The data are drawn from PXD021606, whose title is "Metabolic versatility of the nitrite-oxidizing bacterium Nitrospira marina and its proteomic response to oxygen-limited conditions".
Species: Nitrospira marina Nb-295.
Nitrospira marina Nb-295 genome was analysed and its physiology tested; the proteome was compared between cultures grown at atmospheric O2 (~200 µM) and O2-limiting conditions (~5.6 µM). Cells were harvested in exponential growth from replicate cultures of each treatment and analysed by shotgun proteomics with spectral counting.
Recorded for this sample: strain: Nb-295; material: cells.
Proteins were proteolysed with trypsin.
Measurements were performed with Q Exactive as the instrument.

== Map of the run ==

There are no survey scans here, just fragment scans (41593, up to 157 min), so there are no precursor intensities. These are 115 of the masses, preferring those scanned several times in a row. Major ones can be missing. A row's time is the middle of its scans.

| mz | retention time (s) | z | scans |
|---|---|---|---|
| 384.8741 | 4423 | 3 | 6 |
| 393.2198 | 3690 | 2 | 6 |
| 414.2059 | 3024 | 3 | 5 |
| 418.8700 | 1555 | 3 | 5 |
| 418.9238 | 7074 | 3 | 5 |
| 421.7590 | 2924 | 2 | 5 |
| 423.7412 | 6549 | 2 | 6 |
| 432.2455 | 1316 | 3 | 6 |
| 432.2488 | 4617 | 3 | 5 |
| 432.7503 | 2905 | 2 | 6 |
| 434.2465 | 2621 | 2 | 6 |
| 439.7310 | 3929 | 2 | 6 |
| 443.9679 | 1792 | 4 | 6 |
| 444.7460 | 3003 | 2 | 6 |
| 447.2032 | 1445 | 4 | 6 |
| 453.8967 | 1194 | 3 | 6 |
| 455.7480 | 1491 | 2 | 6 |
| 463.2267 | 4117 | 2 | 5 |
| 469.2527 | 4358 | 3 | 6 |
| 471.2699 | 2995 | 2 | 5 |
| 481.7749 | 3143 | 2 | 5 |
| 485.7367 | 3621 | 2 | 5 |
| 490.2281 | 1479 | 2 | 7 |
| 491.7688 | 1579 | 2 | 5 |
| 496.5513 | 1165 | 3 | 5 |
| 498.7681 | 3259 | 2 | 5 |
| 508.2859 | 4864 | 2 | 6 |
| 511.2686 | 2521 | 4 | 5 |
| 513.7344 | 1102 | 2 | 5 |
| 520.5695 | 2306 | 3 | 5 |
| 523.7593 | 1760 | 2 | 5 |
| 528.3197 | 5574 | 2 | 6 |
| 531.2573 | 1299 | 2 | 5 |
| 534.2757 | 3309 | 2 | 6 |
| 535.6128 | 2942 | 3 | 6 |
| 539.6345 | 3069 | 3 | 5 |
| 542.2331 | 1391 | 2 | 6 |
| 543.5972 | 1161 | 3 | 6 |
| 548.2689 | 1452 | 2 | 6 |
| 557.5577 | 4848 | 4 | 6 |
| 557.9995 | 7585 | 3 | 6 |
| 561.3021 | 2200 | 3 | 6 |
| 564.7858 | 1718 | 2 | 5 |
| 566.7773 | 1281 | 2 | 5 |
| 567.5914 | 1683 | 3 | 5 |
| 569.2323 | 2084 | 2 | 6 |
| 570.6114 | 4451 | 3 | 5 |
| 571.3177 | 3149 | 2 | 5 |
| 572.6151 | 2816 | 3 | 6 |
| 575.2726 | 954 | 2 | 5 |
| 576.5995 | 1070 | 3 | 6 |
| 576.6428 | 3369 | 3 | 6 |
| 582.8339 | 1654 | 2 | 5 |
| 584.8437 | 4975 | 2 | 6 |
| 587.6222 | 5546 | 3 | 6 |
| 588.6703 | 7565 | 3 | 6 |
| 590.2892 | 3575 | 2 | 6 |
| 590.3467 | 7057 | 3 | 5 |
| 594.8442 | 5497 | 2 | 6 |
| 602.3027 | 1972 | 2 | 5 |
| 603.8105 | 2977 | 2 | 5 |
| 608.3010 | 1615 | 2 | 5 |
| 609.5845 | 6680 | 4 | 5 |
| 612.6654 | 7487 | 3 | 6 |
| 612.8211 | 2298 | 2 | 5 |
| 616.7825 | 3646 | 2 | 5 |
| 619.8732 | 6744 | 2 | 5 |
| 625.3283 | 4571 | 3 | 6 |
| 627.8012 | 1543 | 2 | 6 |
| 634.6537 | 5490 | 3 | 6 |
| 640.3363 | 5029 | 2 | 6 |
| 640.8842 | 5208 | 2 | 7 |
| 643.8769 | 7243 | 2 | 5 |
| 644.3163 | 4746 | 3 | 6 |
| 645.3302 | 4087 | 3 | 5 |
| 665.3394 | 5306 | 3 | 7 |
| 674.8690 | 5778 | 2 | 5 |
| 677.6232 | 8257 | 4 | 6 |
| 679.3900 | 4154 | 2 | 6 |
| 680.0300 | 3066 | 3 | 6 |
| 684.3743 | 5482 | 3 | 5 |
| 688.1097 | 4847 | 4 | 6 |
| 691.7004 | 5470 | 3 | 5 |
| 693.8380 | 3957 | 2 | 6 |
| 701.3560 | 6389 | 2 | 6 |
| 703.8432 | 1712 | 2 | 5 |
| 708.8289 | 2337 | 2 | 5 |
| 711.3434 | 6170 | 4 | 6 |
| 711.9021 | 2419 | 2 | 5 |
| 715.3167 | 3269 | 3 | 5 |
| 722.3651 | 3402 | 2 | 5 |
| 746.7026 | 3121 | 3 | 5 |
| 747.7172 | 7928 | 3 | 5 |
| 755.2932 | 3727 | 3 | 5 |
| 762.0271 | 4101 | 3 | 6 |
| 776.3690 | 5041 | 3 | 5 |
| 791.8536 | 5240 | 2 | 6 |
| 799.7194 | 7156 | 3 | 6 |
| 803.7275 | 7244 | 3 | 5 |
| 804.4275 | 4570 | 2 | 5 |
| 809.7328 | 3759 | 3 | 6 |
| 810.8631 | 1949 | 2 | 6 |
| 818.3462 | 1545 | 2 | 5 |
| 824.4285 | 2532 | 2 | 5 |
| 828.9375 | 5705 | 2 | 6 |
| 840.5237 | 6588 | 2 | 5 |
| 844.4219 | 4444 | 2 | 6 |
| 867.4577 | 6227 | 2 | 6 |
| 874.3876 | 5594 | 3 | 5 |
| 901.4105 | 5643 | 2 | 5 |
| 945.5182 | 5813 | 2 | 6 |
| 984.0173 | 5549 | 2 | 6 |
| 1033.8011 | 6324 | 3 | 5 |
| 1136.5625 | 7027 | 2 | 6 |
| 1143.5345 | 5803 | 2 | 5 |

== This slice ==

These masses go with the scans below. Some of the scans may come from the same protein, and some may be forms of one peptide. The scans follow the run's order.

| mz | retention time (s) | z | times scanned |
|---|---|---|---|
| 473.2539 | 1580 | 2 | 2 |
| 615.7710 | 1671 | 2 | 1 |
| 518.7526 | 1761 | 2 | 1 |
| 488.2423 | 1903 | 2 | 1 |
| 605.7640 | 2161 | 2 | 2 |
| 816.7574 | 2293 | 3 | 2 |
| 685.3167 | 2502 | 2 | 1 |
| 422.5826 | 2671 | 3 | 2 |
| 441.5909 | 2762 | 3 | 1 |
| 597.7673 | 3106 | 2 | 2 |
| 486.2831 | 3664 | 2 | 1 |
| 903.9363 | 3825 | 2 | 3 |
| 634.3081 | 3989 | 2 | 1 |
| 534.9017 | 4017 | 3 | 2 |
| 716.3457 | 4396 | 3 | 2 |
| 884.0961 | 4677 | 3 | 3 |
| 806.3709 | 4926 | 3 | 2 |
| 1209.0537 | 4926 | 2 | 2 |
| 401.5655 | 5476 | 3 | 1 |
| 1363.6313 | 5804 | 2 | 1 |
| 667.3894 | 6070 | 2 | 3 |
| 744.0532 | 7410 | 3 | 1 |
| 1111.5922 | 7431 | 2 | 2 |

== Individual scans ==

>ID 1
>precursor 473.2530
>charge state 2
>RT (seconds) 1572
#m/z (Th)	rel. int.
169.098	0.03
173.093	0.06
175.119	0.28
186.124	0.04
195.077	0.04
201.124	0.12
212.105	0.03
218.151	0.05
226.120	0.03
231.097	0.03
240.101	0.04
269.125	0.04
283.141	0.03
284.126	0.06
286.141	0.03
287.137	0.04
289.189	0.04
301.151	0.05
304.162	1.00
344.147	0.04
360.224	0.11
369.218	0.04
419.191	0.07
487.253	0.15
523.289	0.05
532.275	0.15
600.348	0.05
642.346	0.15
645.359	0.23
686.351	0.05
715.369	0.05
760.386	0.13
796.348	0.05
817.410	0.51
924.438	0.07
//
Call: KGDILDER (very strong, 99%)
From: Uncharacterized protein (NIDE0247, D8P9W9, Nitrospira defluvii)
Peak identities: 175.119 y1 | 304.162 y2 | 419.191 y3 | 532.275 y4 | 645.359 y5 | 760.386 y6 | 817.410 y7 | 186.124 b2 | 301.151 b3 | 642.346 b6 | 287.137 y2-NH3 | 169.098 b2-NH3 | 283.141 b3-H2O | 284.126 b3-NH3 | 286.141 int. GDI

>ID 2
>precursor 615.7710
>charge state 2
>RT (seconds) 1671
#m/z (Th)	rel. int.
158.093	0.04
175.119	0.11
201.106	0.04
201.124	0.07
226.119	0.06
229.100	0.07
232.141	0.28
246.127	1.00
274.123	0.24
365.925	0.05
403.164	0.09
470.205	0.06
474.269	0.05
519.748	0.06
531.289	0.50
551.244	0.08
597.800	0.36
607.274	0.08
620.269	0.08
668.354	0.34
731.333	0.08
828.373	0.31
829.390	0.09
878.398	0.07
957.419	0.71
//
Call: C(cam)IEC(cam)HGVE(me)GR (strong, 85%)
From: Putative Nitrite oxidoreductase, cytochrome c containing membrane subunit (NITMOv2_3640, A0A0K2GHE3, Nitrospira moscoviensis)
Peak identities: 175.119 y1 | 232.141 y2 | 474.269 y4 | 531.289 y5 | 668.354 y6 | 828.373 y7 | 957.419 y8 | 274.123 b2 | 403.164 b3 | 158.093 y1-NH3 | 470.205 y8-H2O++ | 246.127 a2

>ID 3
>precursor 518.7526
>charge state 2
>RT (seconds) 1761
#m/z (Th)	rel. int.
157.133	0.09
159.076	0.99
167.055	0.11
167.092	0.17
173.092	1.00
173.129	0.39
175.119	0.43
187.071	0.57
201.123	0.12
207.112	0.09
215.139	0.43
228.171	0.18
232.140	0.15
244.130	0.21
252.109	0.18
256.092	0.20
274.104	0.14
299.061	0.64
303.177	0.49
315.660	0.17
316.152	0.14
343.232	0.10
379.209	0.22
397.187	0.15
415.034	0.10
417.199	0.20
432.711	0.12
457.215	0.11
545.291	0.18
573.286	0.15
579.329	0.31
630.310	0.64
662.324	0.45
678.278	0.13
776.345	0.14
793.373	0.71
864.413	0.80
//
Call: TAAYGH(cam)FGR (strong, 90%)
From: S-adenosylmethionine synthase (metK, A0ABM8QGP4, Nitrospira defluvii)
Peak identities: 175.119 y1 | 232.140 y2 | 379.209 y3 | 573.286 y4 | 630.310 y5 | 315.660 y5++ | 793.373 y6 | 397.187 y6++ | 864.413 y7 | 432.711 y7++ | 173.092 b2 | 244.130 b3 | 776.345 y6-NH3 | 252.109 int. GH(cam)

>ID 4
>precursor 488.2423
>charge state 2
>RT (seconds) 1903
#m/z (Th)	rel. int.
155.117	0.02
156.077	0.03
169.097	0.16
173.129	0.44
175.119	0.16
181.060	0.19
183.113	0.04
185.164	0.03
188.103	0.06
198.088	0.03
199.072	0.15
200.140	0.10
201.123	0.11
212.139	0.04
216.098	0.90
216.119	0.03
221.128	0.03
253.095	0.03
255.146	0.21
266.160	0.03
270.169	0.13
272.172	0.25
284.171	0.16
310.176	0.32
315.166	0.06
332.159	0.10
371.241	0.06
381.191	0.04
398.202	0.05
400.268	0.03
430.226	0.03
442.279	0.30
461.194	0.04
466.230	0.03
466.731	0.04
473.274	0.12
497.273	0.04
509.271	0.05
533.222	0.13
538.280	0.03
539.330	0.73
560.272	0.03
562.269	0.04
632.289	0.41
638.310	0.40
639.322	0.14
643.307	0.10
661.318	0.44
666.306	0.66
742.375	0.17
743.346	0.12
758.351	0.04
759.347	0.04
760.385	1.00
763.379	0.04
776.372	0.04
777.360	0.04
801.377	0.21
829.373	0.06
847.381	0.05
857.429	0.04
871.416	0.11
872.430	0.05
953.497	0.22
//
Call: SQVTVEYK plus a sodium ion in place of a proton (+21.982 Da), site not determined (strong, 90%)
From: S-adenosylmethionine synthase (metK, A0ABM8QGP4, Nitrospira defluvii)
Peak identities: 310.176 y2 | 560.272 y4 | 661.318 y5 | 760.385 y6 | 216.098 b2 | 315.166 b3 | 666.306 b6 | 829.373 b7 | 643.307 y5-H2O | 742.375 y6-H2O | 871.416 y7-NH3 | 198.088 b2-H2O | 199.072 b2-NH3 | 398.202 b4-H2O | 497.273 b5-H2O | 188.103 a2 | 638.310 a6 | 801.377 a7 | 173.129 int. VT-CO | 183.113 int. VT-H2O | 201.123 int. VT

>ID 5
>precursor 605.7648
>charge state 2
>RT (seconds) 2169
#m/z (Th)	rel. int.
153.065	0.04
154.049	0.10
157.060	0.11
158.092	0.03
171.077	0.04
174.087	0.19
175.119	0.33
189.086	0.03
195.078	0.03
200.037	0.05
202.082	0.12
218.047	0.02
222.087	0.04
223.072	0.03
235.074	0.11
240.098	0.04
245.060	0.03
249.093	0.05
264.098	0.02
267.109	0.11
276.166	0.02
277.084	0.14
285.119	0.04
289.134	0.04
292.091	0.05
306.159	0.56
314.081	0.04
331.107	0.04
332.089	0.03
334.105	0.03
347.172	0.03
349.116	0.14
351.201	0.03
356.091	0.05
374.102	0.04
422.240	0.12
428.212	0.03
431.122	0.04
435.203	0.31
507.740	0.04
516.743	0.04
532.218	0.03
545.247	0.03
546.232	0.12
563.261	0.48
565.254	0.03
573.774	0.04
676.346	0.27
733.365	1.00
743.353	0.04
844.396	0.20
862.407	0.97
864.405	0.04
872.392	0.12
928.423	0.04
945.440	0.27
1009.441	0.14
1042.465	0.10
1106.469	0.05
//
Call: NSM(ox)EGLQEMR (very strong, 99%)
From: Pyruvate:ferredoxin oxidoreductase, beta subunit (porB, A0A0K2G8G1, Nitrospira moscoviensis)
Peak identities: 175.119 y1 | 306.159 y2 | 435.203 y3 | 563.261 y4 | 676.346 y5 | 733.365 y6 | 862.407 y7 | 1009.441 y8 | 202.082 b2 | 349.116 b3 | 158.092 y1-NH3 | 289.134 y2-NH3 | 545.247 y4-H2O | 546.232 y4-NH3 | 844.396 y7-H2O | 945.440 y8-CH4SO | 285.119 b3-CH4SO | 331.107 b3-H2O | 332.089 b3-NH3 | 174.087 a2 | 235.074 int. SM(ox) | 277.084 int. M(ox)E | 334.105 int. M(ox)EG | 428.212 int. EGLQ

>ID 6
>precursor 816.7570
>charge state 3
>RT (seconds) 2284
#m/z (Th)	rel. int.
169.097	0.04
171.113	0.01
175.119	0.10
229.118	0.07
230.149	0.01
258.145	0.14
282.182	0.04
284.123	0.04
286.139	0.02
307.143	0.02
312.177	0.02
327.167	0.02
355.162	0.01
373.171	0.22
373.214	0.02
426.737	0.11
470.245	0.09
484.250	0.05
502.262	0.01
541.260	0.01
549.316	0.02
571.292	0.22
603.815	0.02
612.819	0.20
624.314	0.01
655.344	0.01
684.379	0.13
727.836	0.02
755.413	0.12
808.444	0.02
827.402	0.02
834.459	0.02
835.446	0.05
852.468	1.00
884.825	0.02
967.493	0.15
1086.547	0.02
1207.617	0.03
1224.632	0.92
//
Call: no reliable match

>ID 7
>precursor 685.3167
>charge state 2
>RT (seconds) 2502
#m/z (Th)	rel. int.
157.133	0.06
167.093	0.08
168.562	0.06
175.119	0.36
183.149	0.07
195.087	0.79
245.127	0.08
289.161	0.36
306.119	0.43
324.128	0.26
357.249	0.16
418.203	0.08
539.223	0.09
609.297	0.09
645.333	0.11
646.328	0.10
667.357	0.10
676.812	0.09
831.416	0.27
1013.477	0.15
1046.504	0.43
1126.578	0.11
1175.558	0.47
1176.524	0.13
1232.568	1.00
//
Call: HGESQWNLENR (very strong, 99%)
From: 2,3-bisphosphoglycerate-dependent phosphoglycerate mutase (gpmA, A0A0K2G771, Nitrospira moscoviensis)
Peak identities: 175.119 y1 | 289.161 y2 | 418.203 y3 | 645.333 y5 | 831.416 y6 | 1046.504 y8 | 1175.558 y9 | 1232.568 y10 | 195.087 b2 | 324.128 b3 | 539.223 b5 | 306.119 b3-H2O | 167.093 a2 | 676.812 p-NH3++

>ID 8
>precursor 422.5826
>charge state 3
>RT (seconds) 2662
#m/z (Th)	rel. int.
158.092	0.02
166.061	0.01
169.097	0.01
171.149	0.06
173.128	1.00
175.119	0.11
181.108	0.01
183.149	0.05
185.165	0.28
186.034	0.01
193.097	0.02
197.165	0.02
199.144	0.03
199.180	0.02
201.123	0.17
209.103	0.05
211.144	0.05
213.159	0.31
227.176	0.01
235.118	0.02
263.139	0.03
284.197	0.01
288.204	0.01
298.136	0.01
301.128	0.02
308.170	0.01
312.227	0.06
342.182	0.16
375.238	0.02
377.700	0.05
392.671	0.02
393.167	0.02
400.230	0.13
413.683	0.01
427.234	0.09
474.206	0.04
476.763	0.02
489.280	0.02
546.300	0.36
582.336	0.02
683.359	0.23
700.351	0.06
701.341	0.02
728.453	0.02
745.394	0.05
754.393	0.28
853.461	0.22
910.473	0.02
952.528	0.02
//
Call: TILIAAHGNSLR (very strong, 99%)
From: 2,3-bisphosphoglycerate-dependent phosphoglycerate mutase (gpmA, A0A0K2G771, Nitrospira moscoviensis)
Peak identities: 175.119 y1 | 288.204 y2 | 375.238 y3 | 489.280 y4 | 546.300 y5 | 683.359 y6 | 342.182 y6++ | 754.393 y7 | 377.700 y7++ | 158.092 y1-NH3

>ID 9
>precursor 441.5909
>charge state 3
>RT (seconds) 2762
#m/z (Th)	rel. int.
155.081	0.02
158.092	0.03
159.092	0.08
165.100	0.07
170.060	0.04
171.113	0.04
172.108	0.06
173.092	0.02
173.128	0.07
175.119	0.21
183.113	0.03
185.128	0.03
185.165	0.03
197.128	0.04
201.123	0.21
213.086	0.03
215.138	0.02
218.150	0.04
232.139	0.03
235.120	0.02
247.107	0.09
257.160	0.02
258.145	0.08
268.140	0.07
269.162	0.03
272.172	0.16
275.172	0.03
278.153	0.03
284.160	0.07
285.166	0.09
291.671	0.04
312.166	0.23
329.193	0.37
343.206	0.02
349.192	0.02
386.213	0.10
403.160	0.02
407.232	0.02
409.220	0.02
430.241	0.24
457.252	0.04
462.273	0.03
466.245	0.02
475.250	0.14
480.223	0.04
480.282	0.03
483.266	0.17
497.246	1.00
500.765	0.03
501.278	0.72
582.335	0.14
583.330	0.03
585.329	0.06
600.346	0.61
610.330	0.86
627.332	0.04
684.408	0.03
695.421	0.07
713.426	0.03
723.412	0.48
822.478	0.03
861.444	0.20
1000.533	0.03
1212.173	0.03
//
Call: QRPDIIVATPGR (very strong, 99%)
From: DEAD-box ATP-dependent RNA helicase RhpA (rhlE, B3U4Q3, Nitrospira defluvii)
Peak identities: 175.119 y1 | 232.139 y2 | 329.193 y3 | 165.100 y3++ | 430.241 y4 | 501.278 y5 | 600.346 y6 | 713.426 y7 | 285.166 b2 | 497.246 b4 | 610.330 b5 | 723.412 b6 | 822.478 b7 | 158.092 y1-NH3 | 312.166 y3-NH3 | 483.266 y5-H2O | 582.335 y6-H2O | 291.671 y6-H2O++ | 695.421 y7-H2O | 462.273 y9-H2O++ | 268.140 b2-NH3 | 480.223 b4-NH3 | 155.081 int. PG | 171.113 int. VA | 173.092 int. AT | 213.086 int. PD

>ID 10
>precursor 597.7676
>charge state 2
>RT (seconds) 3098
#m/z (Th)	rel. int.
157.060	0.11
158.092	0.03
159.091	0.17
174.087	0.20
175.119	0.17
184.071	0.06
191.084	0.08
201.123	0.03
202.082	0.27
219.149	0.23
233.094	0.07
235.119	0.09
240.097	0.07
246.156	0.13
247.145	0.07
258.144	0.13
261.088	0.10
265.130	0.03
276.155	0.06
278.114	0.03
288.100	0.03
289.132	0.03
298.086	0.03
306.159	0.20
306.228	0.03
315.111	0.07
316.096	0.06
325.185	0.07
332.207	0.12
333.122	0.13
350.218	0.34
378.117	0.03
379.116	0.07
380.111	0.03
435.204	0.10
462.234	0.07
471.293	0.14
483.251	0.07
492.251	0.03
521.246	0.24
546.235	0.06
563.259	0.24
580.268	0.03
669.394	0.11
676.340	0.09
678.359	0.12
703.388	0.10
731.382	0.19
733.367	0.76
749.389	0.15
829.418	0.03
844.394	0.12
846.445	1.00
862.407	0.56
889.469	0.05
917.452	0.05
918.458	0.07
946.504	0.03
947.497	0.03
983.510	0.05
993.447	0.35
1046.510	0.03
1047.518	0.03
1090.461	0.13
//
Relative to scan 5, this peptide measures about 15.99 Da lighter. The peaks in common include scan 5's b2, y1, y2, y3, y4, y5, y6 and y7. Shifted by that mass: scan 5's b3 to 333.122, y8 to 993.447.
Call: NSMEGLQEMR (very strong, 99%)
From: Pyruvate:ferredoxin oxidoreductase, beta subunit (porB, A0A0K2G8G1, Nitrospira moscoviensis)
Peak identities: 175.119 y1 | 306.159 y2 | 435.204 y3 | 563.259 y4 | 676.340 y5 | 733.367 y6 | 862.407 y7 | 993.447 y8 | 202.082 b2 | 333.122 b3 | 158.092 y1-NH3 | 289.132 y2-NH3 | 546.235 y4-NH3 | 844.394 y7-H2O | 184.071 b2-H2O | 315.111 b3-H2O | 316.096 b3-NH3 | 174.087 a2 | 233.094 int. ME-CO | 261.088 int. ME

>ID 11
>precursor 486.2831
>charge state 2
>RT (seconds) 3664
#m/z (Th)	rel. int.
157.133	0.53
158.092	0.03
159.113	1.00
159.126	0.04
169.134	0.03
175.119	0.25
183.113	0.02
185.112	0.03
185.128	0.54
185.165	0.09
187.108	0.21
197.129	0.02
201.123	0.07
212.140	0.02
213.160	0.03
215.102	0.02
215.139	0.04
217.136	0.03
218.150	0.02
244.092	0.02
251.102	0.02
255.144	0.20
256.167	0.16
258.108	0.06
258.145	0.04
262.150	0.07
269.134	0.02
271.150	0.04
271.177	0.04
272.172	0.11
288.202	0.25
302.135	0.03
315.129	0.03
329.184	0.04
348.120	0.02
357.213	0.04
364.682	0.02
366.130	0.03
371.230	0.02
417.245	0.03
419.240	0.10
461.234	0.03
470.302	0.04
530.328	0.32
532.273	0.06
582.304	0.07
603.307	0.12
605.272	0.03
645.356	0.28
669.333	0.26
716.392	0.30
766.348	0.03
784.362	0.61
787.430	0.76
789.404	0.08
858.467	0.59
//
Call: IAAADLEIR (very strong, 99%)
From: Transcription-repair-coupling factor (mfd, A0A0K2GJ73, Nitrospira moscoviensis)
Peak identities: 175.119 y1 | 288.202 y2 | 417.245 y3 | 530.328 y4 | 645.356 y5 | 716.392 y6 | 787.430 y7 | 858.467 y8 | 185.128 b2 | 256.167 b3 | 158.092 y1-NH3 | 271.177 y2-NH3 | 157.133 a2 | 258.108 int. AAD

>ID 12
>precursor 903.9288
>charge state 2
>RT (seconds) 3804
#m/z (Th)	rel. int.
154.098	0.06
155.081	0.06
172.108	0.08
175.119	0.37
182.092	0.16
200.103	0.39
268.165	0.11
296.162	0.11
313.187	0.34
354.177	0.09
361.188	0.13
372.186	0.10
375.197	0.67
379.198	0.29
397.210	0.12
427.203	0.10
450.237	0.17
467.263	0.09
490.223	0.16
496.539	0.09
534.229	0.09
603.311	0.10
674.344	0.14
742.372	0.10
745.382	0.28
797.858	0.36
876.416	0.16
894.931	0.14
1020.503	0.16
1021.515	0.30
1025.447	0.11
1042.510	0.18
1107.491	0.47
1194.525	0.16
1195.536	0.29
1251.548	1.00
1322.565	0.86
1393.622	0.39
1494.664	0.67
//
Call: QAITAAGSGC(pam)MAAIDAER (moderate, 75%)
From: Thioredoxin reductase (trxB, A0ABN7KF75, Nitrospira defluvii), if the peptide is right
Peak identities: 175.119 y1 | 375.197 y3 | 490.223 y4 | 603.311 y5 | 674.344 y6 | 745.382 y7 | 876.416 y8 | 1107.491 y10 | 1194.525 y11 | 1251.548 y12 | 1322.565 y13 | 1393.622 y14 | 1494.664 y15 | 200.103 b2 | 313.187 b3 | 182.092 b2-H2O | 296.162 b3-NH3 | 397.210 b4-NH3 | 467.263 b5-H2O | 172.108 a2 | 894.931 p-H2O++

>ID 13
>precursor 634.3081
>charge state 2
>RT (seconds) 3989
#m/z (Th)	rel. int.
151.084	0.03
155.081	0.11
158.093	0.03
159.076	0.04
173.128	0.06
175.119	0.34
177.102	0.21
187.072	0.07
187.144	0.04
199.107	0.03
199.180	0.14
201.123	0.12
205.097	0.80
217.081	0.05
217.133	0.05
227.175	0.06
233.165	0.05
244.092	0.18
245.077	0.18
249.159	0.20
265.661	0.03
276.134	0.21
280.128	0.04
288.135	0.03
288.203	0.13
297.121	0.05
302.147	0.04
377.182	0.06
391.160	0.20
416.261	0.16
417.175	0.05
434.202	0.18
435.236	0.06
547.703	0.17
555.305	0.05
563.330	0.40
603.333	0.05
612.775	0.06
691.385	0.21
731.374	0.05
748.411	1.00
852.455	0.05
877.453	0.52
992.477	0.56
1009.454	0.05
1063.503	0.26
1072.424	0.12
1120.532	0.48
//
Call: FGADEGQFQIR (very strong, 99%)
From: TonB-dependent receptor (NSPZN2_10658, A0ABM8QJN7, Nitrospira defluvii)
Peak identities: 175.119 y1 | 288.203 y2 | 416.261 y3 | 563.330 y4 | 691.385 y5 | 748.411 y6 | 877.453 y7 | 992.477 y8 | 1120.532 y10 | 205.097 b2 | 276.134 b3 | 391.160 b4 | 158.093 y1-NH3 | 177.102 a2 | 159.076 int. AD-CO | 187.072 int. AD | 217.081 int. DE-CO | 244.092 int. GAD | 245.077 int. DE

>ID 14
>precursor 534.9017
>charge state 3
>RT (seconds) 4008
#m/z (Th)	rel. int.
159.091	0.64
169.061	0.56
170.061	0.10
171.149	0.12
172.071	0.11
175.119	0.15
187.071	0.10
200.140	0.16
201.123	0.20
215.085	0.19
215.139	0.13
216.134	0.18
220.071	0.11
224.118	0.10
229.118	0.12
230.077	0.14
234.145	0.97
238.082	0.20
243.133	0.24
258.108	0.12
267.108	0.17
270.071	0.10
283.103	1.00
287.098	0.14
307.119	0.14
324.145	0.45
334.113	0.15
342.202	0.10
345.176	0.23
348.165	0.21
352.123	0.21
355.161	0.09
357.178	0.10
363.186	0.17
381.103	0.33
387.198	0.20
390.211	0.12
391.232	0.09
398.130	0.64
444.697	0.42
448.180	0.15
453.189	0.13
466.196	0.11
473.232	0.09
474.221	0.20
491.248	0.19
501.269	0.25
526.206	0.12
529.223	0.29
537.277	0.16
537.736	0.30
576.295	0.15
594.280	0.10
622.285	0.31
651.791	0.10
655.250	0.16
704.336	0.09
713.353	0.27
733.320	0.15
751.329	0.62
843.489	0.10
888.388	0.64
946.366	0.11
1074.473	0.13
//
Call: EGNDLWHEMQESK (very strong, 99%)
From: ATP synthase subunit beta (atpD, A0ABN7KQ02, Nitrospira defluvii)
Peak identities: 234.145 y2 | 363.186 y3 | 491.248 y4 | 622.285 y5 | 751.329 y6 | 888.388 y7 | 444.697 y7++ | 1074.473 y8 | 537.736 y8++ | 594.280 y9++ | 651.791 y10++ | 187.071 b2 | 529.223 b5 | 216.134 y2-H2O | 345.176 y3-H2O | 473.232 y4-H2O | 474.221 y4-NH3 | 733.320 y6-H2O | 169.061 b2-H2O | 283.103 b3-H2O | 398.130 b4-H2O | 172.071 int. GN | 201.123 int. DL-CO | 229.118 int. DL | 230.077 int. ND | 258.108 int. QE | 267.108 int. HE | 287.098 int. GND | 324.145 int. WH | 453.189 int. WHE | 526.206 int. HEMQ | 159.091 immonium W

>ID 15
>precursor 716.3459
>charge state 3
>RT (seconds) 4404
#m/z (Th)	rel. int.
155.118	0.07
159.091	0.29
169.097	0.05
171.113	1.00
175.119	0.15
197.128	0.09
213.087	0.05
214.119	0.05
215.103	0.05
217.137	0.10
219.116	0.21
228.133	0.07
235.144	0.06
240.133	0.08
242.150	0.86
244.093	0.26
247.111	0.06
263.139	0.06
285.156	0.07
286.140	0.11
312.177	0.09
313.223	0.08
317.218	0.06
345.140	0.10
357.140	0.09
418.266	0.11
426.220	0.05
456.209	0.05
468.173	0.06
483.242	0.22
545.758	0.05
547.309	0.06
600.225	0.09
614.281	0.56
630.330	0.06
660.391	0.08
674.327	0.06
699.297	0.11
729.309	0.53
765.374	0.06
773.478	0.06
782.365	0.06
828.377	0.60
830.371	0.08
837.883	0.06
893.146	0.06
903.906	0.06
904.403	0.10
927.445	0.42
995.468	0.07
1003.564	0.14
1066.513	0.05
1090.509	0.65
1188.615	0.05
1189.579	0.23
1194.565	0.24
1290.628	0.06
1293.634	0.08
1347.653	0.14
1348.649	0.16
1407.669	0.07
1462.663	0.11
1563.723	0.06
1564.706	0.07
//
Call: no peptide assigned

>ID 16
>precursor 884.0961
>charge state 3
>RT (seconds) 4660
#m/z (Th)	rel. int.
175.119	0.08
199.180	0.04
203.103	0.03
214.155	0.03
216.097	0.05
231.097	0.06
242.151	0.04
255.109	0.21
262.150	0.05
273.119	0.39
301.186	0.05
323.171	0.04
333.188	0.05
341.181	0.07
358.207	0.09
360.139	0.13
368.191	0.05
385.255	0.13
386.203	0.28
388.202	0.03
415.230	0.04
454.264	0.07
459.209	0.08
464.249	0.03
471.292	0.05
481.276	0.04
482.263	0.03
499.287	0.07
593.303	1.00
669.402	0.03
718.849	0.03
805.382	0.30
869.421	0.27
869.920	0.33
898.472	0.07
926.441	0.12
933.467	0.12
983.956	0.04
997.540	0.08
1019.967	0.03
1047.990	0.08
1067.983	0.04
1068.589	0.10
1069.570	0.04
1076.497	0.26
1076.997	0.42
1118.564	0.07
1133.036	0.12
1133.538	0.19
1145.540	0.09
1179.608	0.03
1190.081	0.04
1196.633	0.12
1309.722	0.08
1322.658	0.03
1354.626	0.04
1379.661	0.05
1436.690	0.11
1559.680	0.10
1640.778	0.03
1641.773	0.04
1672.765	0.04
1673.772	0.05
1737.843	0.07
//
Call: M(ox)PGFYERLGFSAKEQTGM(cam)VWSR (very weak, 15%); M(ox)PGFYERLGFSAK(cam)EQTGMVWSR (very weak, 10%); M(ox)PGFYERLGFSAKE(cam)QTGMVWSR (very weak, 5%); MP(ox)GFYERLGFSAKEQTGM(cam)VWSR (very weak, 5%)
From: N-acetyltransferase, GCN5-related (NIDE0382, D8PAA1, Nitrospira defluvii), if the peptide is right
Peak identities (best match): 175.119 y1 | 262.150 y2 | 1436.690 y12 | 718.849 y12++ | 1640.778 y14 | 1354.626 b12-H2O | 1641.773 y14 iso1

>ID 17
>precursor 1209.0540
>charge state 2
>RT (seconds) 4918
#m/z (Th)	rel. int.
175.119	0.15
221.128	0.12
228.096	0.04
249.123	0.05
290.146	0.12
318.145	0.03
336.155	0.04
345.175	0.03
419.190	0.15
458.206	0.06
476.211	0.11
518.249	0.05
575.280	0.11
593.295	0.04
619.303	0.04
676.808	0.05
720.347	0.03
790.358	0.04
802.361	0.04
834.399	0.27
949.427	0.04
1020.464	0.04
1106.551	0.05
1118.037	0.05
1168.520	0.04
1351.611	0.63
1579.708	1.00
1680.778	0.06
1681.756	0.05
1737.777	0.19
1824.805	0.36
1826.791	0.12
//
Call: TFSTGVNGTPMPSFADSTSIEDR (strong, 90%)
Peak identities: 175.119 y1 | 290.146 y2 | 419.190 y3 | 619.303 y5 | 720.347 y6 | 1824.805 y17 | 249.123 b2 | 336.155 b3 | 593.295 b6 | 790.358 y7-NH3 | 318.145 b3-H2O | 476.211 b5-H2O | 575.280 b6-H2O | 221.128 a2 | 345.175 int. STGV

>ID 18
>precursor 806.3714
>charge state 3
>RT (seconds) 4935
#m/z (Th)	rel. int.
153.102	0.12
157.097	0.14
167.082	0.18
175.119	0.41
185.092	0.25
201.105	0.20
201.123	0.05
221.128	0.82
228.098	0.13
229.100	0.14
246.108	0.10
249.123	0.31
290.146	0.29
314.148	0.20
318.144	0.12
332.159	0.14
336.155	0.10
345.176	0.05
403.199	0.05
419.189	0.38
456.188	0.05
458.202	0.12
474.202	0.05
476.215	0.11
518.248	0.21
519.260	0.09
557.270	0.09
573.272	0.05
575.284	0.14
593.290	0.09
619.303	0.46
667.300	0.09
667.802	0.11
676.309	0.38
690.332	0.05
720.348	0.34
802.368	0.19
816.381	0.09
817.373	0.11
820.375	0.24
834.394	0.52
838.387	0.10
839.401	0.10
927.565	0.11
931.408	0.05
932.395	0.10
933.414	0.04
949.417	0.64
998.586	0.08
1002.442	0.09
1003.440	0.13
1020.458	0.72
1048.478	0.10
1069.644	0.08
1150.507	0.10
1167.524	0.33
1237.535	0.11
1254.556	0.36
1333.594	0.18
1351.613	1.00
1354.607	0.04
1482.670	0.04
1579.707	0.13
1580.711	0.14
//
Same neutral mass as scan 17, in a different charge state and at about the same time. The peaks in common include that scan's b2, b3, b6, y1, y2, y3, y5 and y6.
Call: TFSTGVNGTPMPSFADSTSIEDR (strong, 90%)
Peak identities: 175.119 y1 | 290.146 y2 | 419.189 y3 | 619.303 y5 | 720.348 y6 | 249.123 b2 | 336.155 b3 | 593.290 b6 | 318.144 b3-H2O | 476.215 b5-H2O | 575.284 b6-H2O | 221.128 a2 | 228.098 int. STG-H2O | 246.108 int. STG | 314.148 int. PSF-H2O | 332.159 int. PSF | 345.176 int. STGV | 403.199 int. PSFA

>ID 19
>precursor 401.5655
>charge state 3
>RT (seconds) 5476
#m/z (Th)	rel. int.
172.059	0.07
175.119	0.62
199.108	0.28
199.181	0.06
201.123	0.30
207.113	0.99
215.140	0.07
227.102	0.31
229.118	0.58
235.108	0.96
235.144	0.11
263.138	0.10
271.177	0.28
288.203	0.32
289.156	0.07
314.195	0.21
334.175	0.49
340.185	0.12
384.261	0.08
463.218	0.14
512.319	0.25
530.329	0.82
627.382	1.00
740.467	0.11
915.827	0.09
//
Call: none found

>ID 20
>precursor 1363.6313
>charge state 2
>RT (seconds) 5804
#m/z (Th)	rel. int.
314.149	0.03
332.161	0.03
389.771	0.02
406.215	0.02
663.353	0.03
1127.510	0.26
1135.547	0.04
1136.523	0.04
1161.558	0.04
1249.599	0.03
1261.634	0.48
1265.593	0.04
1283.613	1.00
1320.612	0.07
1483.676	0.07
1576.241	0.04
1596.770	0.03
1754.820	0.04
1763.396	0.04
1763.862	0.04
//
Call: FTTIC(cam)FDNELYANTGGQESGLMQK as its M+2 isotope (strong, 85%)
From: Pyruvate:ferredoxin oxidoreductase, beta subunit (porB, A0A0K2G8G1, Nitrospira moscoviensis)
Peak identities: 406.215 y3 | 663.353 y6 | 1135.547 y11 | 1249.599 y12 | 1320.612 y13 | 1483.676 y14 | 1596.770 y15 | 332.161 b3-H2O

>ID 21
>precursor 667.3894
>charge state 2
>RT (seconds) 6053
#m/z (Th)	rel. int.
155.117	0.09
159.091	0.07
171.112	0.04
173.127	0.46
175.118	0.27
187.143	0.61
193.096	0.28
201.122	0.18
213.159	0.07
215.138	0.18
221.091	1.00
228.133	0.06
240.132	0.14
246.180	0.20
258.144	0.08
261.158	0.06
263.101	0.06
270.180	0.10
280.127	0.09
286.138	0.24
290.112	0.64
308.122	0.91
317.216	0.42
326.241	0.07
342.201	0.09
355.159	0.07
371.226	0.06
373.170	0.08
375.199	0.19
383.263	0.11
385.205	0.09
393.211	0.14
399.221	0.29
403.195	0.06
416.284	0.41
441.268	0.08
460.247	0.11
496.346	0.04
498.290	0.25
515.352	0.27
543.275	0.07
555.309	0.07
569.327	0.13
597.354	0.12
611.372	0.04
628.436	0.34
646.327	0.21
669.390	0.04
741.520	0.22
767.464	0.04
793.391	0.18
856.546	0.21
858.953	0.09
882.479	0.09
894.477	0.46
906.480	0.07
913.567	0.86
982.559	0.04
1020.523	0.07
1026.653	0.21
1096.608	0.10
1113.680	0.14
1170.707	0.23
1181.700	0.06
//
Call: none found

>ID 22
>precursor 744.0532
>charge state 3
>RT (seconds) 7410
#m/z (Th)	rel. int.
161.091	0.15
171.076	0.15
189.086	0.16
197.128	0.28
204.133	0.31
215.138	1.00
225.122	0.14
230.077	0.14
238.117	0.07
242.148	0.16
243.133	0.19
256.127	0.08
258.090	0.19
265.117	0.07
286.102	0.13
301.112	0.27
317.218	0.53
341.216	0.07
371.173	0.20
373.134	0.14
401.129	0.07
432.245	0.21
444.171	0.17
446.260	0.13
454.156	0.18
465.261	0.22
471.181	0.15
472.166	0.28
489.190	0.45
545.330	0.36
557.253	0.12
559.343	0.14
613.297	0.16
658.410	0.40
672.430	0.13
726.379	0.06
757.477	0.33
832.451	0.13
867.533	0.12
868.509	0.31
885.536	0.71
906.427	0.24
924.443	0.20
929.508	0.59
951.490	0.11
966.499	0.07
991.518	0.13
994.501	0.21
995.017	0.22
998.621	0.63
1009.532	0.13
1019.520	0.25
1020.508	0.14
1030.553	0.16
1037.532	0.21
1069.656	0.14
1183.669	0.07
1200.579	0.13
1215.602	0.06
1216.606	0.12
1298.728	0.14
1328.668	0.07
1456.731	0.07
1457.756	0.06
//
Call: no reliable match

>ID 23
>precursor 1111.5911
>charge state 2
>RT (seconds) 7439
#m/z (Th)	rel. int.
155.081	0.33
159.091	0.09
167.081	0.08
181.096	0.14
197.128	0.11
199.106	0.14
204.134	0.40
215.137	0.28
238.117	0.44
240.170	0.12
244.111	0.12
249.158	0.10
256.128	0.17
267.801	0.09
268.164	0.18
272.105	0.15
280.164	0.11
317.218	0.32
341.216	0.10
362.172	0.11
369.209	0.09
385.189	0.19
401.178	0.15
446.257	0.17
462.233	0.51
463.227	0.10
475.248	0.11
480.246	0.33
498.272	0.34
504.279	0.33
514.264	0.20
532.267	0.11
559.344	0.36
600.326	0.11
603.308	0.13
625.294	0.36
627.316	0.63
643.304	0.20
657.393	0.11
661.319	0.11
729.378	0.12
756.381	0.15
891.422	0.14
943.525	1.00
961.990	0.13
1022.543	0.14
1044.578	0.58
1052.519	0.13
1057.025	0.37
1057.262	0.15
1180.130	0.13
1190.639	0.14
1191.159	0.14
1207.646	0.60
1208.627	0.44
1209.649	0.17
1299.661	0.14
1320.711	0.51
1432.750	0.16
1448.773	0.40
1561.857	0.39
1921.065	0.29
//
Call: EIGPTYLQLYTPC(pam)ILEIGK (weak, 50%); EIGPTYIQLYTPC(pam)ILEIGK (very weak, 25%)
From: Pyruvate:ferredoxin oxidoreductase, beta subunit (porB, A0A0K2G8G1, Nitrospira moscoviensis), if the peptide is right
Peak identities (best match): 204.134 y2 | 317.218 y3 | 446.257 y4 | 559.344 y5 | 943.525 y8 | 1044.578 y9 | 1207.646 y10 | 1320.711 y11 | 1448.773 y12 | 1561.857 y13 | 661.319 b6 | 480.246 b5-H2O | 643.304 b6-H2O | 756.381 b7-H2O | 215.137 a2 | 238.117 int. GPT-H2O | 256.128 int. GPT | 268.164 int. IGP | 362.172 int. PTY | 369.209 int. IGPT | 385.189 int. PC(pam)I | 498.272 int. PC(pam)IL | 603.308 int. PTYLQ | 627.316 int. PC(pam)ILE

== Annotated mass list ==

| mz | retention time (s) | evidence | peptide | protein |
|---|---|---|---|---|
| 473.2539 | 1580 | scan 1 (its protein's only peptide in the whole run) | KGDILDER | Uncharacterized protein (D8P9W9) (rests on one peptide) |
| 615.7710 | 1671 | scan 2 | C(cam)IEC(cam)HGVE(me)GR | Putative Nitrite oxidoreductase, cytochrome c containing membrane subunit (A0A0K2GHE3) |
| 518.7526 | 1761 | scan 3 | TAAYGH(cam)FGR | metK |
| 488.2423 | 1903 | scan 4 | SQVTVEYK with a sodium ion in place of a proton (+21.982 Da) (unlocalised) | metK |
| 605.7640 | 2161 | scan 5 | NSM(ox)EGLQEMR | porB |
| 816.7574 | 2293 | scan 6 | unlabelled | - |
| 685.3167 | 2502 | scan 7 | HGESQWNLENR | gpmA |
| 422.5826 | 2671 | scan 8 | TILIAAHGNSLR | gpmA |
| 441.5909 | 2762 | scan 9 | QRPDIIVATPGR | rhlE |
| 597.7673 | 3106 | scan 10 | NSMEGLQEMR | porB |
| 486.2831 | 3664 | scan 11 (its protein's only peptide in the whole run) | IAAADLEIR | mfd (rests on one peptide) |
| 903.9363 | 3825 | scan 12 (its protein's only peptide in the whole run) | QAITAAGSGC(pam)MAAIDAER (uncertain) | trxB, if the peptide is right (rests on one peptide) |
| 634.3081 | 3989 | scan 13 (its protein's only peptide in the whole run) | FGADEGQFQIR | TonB-dependent receptor (A0ABM8QJN7) (rests on one peptide) |
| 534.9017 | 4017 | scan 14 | EGNDLWHEMQESK | atpD |
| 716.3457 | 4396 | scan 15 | unlabelled | - |
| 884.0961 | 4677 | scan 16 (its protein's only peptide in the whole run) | M(ox)PGFYERLGFSAKEQTGM(cam)VWSR (only a guess) | N-acetyltransferase, GCN5-related (D8PAA1), if the peptide is right (rests on one peptide) |
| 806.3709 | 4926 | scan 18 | TFSTGVNGTPMPSFADSTSIEDR | - |
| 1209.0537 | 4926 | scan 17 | TFSTGVNGTPMPSFADSTSIEDR | - |
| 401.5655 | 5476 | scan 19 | unlabelled | - |
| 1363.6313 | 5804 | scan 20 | FTTIC(cam)FDNELYANTGGQESGLMQK as its M+2 isotope | porB |
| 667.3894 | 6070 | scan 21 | unlabelled | - |
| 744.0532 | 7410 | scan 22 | unlabelled | - |
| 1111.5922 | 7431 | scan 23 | EIGPTYLQLYTPC(pam)ILEIGK (only a guess) | porB, if the peptide is right |

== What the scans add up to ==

- Scans 3 and 4: 2 peptides of S-adenosylmethionine synthase (metK, A0ABM8QGP4, Nitrospira defluvii). These scans cover residues 163-170 and 352-360 of its 382 residues.
- Scans 5, 10 and 20: 2 peptides of Pyruvate:ferredoxin oxidoreductase, beta subunit (porB, A0A0K2G8G1, Nitrospira moscoviensis). These scans cover residues 151-174 and 247-256 of its 302 residues. Scan 23 may belong here too.
- Scans 7 and 8: 2 peptides of 2,3-bisphosphoglycerate-dependent phosphoglycerate mutase (gpmA, A0A0K2G771, Nitrospira moscoviensis). These scans cover residues 9-19 and 149-160 of its 201 residues.